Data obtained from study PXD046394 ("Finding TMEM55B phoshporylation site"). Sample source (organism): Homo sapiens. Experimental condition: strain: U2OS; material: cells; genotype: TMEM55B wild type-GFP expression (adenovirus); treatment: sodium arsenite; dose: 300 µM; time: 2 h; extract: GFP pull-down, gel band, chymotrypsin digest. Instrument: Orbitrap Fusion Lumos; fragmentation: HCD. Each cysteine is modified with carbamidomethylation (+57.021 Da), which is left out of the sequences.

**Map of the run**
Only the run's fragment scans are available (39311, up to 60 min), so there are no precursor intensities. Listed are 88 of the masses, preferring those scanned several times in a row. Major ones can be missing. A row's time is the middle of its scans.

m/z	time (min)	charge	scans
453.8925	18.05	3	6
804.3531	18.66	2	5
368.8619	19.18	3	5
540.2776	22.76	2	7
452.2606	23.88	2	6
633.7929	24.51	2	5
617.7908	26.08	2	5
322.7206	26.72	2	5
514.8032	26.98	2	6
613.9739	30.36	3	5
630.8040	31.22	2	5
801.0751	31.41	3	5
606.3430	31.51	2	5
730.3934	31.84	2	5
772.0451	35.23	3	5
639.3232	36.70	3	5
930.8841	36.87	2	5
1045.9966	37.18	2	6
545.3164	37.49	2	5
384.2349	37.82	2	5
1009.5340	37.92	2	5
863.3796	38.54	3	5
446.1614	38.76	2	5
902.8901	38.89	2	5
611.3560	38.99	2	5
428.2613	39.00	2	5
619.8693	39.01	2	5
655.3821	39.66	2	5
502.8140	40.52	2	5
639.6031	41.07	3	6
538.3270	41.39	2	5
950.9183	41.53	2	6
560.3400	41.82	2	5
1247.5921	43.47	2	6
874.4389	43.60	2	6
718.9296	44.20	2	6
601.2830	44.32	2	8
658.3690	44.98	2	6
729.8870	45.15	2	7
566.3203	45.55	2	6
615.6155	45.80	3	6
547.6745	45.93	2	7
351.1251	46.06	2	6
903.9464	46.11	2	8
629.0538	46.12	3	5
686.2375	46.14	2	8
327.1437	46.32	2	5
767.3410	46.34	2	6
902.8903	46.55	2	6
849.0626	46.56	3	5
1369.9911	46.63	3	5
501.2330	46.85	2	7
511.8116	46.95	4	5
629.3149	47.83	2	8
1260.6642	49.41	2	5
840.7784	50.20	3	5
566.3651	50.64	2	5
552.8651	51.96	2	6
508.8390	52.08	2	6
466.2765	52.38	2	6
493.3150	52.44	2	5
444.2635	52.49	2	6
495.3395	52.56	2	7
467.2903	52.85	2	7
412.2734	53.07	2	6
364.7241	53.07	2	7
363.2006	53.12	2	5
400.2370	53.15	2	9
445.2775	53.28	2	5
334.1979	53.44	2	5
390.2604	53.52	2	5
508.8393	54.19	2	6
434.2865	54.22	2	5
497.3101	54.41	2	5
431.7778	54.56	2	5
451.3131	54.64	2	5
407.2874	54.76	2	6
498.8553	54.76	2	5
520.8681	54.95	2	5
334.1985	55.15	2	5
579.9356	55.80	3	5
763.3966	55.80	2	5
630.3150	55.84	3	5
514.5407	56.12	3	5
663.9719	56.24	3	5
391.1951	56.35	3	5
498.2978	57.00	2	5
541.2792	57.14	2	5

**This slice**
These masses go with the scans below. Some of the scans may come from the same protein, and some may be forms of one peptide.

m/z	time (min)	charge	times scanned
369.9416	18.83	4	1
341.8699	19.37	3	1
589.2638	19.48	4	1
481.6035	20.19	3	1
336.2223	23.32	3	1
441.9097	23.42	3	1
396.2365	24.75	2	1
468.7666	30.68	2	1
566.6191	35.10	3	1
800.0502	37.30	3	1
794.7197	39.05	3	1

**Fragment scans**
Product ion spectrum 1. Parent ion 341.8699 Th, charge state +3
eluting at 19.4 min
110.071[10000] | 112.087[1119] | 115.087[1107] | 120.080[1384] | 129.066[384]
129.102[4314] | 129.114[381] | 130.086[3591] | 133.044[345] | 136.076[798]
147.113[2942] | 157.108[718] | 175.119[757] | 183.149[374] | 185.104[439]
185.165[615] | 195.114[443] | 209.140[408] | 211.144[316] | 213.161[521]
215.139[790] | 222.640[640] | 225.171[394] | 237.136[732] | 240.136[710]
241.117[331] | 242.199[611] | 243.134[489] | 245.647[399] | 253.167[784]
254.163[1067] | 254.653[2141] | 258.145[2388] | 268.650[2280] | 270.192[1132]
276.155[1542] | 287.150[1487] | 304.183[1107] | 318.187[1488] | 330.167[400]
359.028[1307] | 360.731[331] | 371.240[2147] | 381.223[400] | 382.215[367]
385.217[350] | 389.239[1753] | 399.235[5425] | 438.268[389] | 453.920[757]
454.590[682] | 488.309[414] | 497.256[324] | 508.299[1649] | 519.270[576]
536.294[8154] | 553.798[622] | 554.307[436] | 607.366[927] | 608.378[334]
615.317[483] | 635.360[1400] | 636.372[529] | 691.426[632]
Peak annotations: 147.11 is y1; 276.16 is y2; 389.24 is y3; 488.31 is y4; 270.19 is b2; 399.24 is b3; 536.29 is b4; 268.65 is b4^2+; 635.36 is b5; 318.19 is b5^2+; 129.10 is y1-18; 130.09 is y1-17; 258.15 is y2-18; 304.18 is y5-18^2+; 253.17 is b2-17; 381.22 is b3-18; 519.27 is b4-17; 129.11 is a1; 242.20 is a2; 371.24 is a3; 508.30 is a4; 607.37 is a5; 185.17 is int. VL-28; 209.14 is int. HV-28; 213.16 is int. VL; 215.14 is int. LE-28; 237.14 is int. HV; 243.13 is int. LE; 110.07 is immonium H; 112.09 is immonium R-17
Rank 1: RLEHVLEK
Conf.: 0.99

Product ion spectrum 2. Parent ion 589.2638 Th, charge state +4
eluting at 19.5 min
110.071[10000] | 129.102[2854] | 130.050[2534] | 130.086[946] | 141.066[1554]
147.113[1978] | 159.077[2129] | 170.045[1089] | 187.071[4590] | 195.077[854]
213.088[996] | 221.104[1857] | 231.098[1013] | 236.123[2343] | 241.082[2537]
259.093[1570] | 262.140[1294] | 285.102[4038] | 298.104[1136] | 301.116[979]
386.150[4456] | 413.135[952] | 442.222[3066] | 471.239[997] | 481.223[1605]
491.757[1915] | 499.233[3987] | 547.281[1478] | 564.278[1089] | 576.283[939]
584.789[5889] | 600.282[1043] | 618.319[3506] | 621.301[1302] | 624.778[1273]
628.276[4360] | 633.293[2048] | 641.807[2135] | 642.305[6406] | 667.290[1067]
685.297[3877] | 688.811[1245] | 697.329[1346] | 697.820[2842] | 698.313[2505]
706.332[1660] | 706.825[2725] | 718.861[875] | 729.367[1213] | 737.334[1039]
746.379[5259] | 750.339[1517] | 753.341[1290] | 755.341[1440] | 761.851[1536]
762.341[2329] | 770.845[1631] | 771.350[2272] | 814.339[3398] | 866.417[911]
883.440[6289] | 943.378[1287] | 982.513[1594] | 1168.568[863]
Peak annotations: 147.11 is y1; 262.14 is y2; 547.28 is y4; 618.32 is y5; 746.38 is y6; 883.44 is y7; 442.22 is y7^2+; 982.51 is y8; 491.76 is y8^2+; 1168.57 is y10; 584.79 is y10^2+; 641.81 is y11^2+; 706.33 is y12^2+; 770.85 is y13^2+; 285.10 is b2; 386.15 is b3; 499.23 is b4; 628.28 is b5; 685.30 is b6; 814.34 is b7; 943.38 is b8; 129.10 is y1-18; 130.09 is y1-17; 866.42 is y7-17; 576.28 is y10-17^2+; 633.29 is y11-17^2+; 697.33 is y12-18^2+; 697.82 is y12-17^2+; 761.85 is y13-18^2+; 762.34 is y13-17^2+; 221.10 is b2-64; 481.22 is b4-18; 564.28 is b5-64; 621.30 is b6-64; 667.29 is b6-18; 750.34 is b7-64; 471.24 is a4; 600.28 is a5; 159.08 is int. EG-28; 187.07 is int. EG; 231.10 is int. EE-28; 241.08 is int. EE-18; 259.09 is int. EE; 301.12 is int. ENG; 110.07 is immonium H; 771.35 is y13^2+ M+1
Rank 1: HM[+15.9949]TLEGEEENGEVHQAREDK
Conf.: 0.99

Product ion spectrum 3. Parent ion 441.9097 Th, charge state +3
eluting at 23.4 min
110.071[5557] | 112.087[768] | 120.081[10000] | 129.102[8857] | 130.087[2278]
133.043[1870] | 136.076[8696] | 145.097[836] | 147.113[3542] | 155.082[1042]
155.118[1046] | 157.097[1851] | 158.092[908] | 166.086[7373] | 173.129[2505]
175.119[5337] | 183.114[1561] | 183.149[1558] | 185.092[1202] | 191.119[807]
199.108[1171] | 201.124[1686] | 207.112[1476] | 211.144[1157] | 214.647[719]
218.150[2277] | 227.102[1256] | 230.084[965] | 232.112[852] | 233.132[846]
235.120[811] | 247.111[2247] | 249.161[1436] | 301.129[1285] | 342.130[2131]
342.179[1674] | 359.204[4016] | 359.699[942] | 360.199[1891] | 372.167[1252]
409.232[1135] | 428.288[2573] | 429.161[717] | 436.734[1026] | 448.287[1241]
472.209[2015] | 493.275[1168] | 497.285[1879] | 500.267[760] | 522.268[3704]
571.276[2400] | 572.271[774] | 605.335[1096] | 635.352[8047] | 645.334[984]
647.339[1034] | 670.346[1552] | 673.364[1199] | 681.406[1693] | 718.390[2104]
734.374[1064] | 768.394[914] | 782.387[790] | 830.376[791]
Peak annotations: 147.11 is y1; 218.15 is y2; 428.29 is y4; 214.65 is y4^2+; 448.29 is y8^2+; 185.09 is b2; 429.16 is b4; 129.10 is y1-18; 130.09 is y1-17; 201.12 is y2-17; 497.29 is y9-17^2+; 157.10 is a2
Rank 1: SPEDPEKLPIAK
Conf.: 0.80

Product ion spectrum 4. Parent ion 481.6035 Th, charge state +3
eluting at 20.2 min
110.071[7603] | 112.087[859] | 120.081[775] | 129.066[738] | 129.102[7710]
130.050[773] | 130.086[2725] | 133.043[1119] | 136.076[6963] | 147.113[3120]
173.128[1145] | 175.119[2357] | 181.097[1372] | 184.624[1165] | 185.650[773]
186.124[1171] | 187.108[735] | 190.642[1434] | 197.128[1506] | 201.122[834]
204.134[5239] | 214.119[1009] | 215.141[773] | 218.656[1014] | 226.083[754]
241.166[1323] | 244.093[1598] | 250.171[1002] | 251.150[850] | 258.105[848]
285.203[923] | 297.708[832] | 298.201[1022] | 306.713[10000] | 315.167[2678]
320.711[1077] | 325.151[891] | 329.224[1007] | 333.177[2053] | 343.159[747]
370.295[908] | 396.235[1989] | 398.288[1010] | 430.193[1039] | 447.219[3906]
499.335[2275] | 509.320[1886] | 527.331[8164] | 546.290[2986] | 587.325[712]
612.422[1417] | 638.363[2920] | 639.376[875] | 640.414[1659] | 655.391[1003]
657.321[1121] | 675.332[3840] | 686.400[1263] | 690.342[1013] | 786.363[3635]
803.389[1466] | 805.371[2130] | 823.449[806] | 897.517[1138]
Peak annotations: 147.11 is y1; 204.13 is y2; 333.18 is y3; 447.22 is y4; 546.29 is y5; 675.33 is y6; 803.39 is y7; 285.20 is b2; 398.29 is b3; 527.33 is b4; 640.41 is b5; 320.71 is b5^2+; 897.52 is b7; 129.10 is y1-18; 130.09 is y1-17; 186.12 is y2-18; 187.11 is y2-17; 315.17 is y3-18; 430.19 is y4-17; 657.32 is y6-18; 786.36 is y7-17; 190.64 is b3-18^2+; 509.32 is b4-18; 370.30 is a3; 499.34 is a4; 612.42 is a5; 214.12 is int. VN; 226.08 is int. NE-18; 244.09 is int. NE; 325.15 is int. EVN-18; 343.16 is int. EVN; 112.09 is immonium R-17
Rank 1: RKIEIQEVNEGK
Conf.: 0.99

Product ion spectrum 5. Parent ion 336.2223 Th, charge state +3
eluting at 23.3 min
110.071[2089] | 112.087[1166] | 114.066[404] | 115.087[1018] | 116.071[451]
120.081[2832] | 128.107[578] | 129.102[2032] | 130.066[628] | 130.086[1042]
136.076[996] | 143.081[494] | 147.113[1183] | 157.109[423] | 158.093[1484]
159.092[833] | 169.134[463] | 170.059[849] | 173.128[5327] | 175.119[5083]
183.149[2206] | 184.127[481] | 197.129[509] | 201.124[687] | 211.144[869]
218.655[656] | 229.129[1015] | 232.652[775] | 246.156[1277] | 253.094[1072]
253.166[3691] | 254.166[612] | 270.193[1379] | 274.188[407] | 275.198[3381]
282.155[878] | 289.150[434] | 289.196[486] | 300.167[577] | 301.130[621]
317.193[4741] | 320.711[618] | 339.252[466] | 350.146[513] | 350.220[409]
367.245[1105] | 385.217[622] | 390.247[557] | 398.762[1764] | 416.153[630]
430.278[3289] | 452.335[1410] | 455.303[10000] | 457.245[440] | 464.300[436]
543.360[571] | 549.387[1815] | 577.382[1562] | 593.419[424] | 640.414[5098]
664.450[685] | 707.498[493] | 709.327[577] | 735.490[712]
Peak annotations: 175.12 is y1; 246.16 is y2; 317.19 is y3; 430.28 is y4; 543.36 is y5; 640.41 is y6; 320.71 is y6^2+; 398.76 is y7^2+; 455.30 is y8^2+; 211.14 is b2; 367.25 is b3; 184.13 is b3^2+; 464.30 is b4; 232.65 is b4^2+; 577.38 is b5; 289.20 is b5^2+; 157.11 is y1-18; 158.09 is y1-17; 229.13 is y2-17; 300.17 is y3-17; 390.25 is y7-17^2+; 350.22 is b3-17; 183.15 is a2; 339.25 is a3; 549.39 is a5; 115.09 is int. AA-28; 143.08 is int. AA; 270.19 is int. LR; 112.09 is immonium R-17
Rank 1: PLRPILAAR
Conf.: 0.99

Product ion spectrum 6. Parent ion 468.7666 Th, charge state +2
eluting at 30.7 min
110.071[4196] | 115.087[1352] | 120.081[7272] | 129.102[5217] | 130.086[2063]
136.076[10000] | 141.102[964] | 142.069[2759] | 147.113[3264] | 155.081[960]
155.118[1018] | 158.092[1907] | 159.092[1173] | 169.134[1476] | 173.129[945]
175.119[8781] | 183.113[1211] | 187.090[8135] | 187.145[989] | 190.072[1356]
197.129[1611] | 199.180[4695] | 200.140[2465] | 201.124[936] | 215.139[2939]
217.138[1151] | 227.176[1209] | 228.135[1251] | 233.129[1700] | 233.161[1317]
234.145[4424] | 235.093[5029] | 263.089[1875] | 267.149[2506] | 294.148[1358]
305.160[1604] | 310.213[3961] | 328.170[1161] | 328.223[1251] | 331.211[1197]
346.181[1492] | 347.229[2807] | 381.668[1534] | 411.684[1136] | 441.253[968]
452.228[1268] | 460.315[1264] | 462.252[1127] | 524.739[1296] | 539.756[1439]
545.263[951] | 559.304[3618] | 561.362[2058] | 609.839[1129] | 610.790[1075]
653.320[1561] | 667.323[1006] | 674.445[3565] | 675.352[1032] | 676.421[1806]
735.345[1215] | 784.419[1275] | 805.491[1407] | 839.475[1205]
Peak annotations: 147.11 is y1; 234.15 is y2; 347.23 is y3; 460.32 is y4; 561.36 is y5; 674.45 is y6; 805.49 is y7; 263.09 is b2; 129.10 is y1-18; 130.09 is y1-17; 235.09 is a2
Rank 1: MMLTLISK
Conf.: 0.99

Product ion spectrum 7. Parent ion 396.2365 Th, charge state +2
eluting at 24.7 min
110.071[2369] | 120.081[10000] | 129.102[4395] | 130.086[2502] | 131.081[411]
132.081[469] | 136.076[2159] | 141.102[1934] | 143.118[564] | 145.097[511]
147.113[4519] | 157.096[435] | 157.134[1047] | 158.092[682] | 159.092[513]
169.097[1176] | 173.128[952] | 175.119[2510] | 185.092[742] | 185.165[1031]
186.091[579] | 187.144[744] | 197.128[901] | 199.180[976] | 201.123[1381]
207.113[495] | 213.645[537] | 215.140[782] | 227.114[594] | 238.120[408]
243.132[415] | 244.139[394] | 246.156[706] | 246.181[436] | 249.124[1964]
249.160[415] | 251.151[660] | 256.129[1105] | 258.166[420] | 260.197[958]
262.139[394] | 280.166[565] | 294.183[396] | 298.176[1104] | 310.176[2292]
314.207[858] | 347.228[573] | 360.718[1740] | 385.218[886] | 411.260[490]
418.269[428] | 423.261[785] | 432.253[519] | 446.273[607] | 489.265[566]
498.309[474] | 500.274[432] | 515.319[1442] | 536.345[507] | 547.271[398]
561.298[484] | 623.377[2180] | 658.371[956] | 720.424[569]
Peak annotations: 147.11 is y1; 310.18 is y2; 423.26 is y3; 536.35 is y4; 623.38 is y5; 720.42 is y6; 360.72 is y6^2+; 169.10 is b2; 256.13 is b3; 129.10 is y1-18; 130.09 is y1-17; 238.12 is b3-18; 141.10 is a2; 280.17 is int. PSL-18; 298.18 is int. PSL; 314.21 is int. SLL; 411.26 is int. PSLL; 136.08 is immonium Y
Rank 1: APSLLYK
Conf.: 0.99

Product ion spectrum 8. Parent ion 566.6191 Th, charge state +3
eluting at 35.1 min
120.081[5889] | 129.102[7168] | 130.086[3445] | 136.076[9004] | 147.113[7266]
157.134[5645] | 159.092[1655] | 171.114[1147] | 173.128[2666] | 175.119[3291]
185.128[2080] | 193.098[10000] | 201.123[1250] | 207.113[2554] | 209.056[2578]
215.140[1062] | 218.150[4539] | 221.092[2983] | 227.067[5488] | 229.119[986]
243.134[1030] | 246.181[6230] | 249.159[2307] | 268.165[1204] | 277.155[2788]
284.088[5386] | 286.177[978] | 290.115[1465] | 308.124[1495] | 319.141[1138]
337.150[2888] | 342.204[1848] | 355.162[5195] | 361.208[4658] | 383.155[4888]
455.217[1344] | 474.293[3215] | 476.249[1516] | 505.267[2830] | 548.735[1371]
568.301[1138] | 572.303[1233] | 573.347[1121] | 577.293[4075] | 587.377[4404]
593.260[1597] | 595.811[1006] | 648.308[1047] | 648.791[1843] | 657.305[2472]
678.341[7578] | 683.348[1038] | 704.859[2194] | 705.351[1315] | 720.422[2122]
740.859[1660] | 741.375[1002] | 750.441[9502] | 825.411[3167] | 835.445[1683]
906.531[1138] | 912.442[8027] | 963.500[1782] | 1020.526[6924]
Peak annotations: no ion series assigned
Rank 1: unknown
Several fragments fit a peptide of similar m/z: GYSFTTTAER, charge 2, m/z 566.77; its peaks: 175.12 is y1; 221.09 is b2; 308.12 is b3; 476.25 is y4; 577.29 is y5; 678.34 is y6; 825.41 is y7; 912.44 is y8

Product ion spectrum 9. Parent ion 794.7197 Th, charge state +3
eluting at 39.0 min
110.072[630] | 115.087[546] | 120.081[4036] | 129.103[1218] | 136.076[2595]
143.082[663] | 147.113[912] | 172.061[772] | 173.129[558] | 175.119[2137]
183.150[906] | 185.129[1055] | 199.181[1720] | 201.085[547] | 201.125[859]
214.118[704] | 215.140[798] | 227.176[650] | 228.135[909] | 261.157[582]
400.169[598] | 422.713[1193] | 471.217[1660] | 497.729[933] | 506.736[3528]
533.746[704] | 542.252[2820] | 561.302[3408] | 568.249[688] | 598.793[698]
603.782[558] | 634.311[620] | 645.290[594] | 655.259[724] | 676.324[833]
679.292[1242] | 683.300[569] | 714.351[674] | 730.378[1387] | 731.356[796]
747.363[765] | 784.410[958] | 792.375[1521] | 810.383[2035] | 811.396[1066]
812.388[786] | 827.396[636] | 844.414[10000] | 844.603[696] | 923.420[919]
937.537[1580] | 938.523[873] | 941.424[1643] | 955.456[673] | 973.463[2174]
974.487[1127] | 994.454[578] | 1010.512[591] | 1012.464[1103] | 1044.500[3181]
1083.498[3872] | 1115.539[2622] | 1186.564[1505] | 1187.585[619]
Peak annotations: 175.12 is y1; 561.30 is y5; 676.32 is y6; 747.36 is y7; 844.41 is y8; 422.71 is y8^2+; 973.46 is y9; 1044.50 is y10; 1115.54 is y11; 1186.56 is y12; 810.38 is b8; 941.42 is b9; 1012.46 is b10; 1083.50 is b11; 827.40 is y8-17; 955.46 is y9-18; 679.29 is b7-18; 792.38 is b8-18; 923.42 is b9-18; 994.45 is b10-18; 115.09 is int. AA-28; 143.08 is int. AA; 185.13 is int. AL; 201.09 is int. AE; 214.12 is int. AAA; 400.17 is int. APCA
Rank 1: EPAPCAALMAALAAAEPADSGLER
Conf.: 0.98

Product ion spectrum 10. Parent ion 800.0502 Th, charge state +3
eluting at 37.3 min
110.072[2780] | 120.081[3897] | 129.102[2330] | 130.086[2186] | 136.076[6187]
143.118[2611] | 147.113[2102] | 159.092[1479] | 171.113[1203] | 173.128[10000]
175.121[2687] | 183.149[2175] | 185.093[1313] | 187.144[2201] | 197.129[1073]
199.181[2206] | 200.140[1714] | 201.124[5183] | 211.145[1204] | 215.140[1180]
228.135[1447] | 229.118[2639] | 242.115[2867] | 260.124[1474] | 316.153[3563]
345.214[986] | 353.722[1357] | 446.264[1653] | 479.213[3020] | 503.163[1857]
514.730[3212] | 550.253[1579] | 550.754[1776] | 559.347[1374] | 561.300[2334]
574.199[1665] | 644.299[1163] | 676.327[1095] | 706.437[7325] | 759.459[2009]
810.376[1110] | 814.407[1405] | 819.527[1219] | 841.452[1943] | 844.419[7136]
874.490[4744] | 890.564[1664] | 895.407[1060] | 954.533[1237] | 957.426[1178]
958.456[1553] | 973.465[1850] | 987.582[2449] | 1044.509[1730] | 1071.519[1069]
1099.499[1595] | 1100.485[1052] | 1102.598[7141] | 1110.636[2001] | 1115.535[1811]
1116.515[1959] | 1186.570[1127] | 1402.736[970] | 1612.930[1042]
Compared with scan 9, this peptide measures about 15.99 Da heavier. Recurring here: scan 9's y1, y5, y6, y8, y9, y10, y11 and y12. Shifted by that mass: that scan's b9 to 957.43, b11 to 1099.50.
Peak annotations: 175.12 is y1; 561.30 is y5; 676.33 is y6; 844.42 is y8; 973.47 is y9; 1044.51 is y10; 1115.54 is y11; 1186.57 is y12; 810.38 is b8; 957.43 is b9; 1099.50 is b11
Rank 1: EPAPCAALM[+15.9949]AALAAAEPADSGLER
Conf.: 0.90
Probably mixed in: TTGIVM[+15.9949]DSGDGVTHTVPIYEGYALPHAILR, charge 4, m/z 800.66; its peaks: 260.12 is b3; 706.44 is y6; 819.53 is y7; 890.56 is y8

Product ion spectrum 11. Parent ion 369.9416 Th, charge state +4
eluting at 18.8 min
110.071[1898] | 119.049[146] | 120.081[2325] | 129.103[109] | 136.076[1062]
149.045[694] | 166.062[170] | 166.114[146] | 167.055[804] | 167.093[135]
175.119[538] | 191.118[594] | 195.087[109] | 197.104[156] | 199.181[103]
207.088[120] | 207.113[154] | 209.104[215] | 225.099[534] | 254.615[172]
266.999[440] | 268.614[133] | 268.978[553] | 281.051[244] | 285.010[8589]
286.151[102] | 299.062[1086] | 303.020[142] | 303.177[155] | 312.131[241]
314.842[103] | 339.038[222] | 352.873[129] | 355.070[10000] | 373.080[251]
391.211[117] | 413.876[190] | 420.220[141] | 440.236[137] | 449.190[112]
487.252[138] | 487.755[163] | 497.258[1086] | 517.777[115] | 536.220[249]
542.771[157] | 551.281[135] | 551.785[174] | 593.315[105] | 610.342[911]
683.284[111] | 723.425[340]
Peak annotations: 175.12 is y1; 303.18 is y2; 440.24 is y3; 497.26 is y4; 610.34 is y5; 723.43 is y6; 517.78 is y9^2+; 391.21 is y10^3+; 420.22 is y11^3+; 286.15 is y2-17; 593.32 is y5-17; 191.12 is a2; 312.13 is int. SHS; 449.19 is int. HSSH; 110.07 is immonium H; 120.08 is immonium F
Rank 1: AFSHSSHLIGHQR
Conf.: 0.99

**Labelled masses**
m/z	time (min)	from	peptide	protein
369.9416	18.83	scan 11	AFSHSSHLIGHQR	ZKSCAN8
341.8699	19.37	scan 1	RLEHVLEK	RIN1
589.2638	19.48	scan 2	HM[+15.9949]TLEGEEENGEVHQAREDK	EIF2D
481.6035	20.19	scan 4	RKIEIQEVNEGK	SPAG1
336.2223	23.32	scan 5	PLRPILAAR	RIN1
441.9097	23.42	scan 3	SPEDPEKLPIAK (uncertain)	SPAG1, if the peptide is right
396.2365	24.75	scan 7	APSLLYK	ASCC1
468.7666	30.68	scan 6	MMLTLISK	SPAG1
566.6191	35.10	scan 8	not assigned	-
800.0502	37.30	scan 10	EPAPCAALM[+15.9949]AALAAAEPADSGLER	HGH1
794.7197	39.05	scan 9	EPAPCAALMAALAAAEPADSGLER	HGH1

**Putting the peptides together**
- Scans 1 and 5: 2 peptides of Ras and Rab interactor 1 (RIN1, Q13671). These scans cover residues 427-434 and 443-451 of its 783 residues.
- Scans 4 and 6: 2 peptides of Sperm-associated antigen 1 (SPAG1, Q07617). These scans cover residues 754-765 and 884-891 of its 926 residues. Scan 3 may belong here too.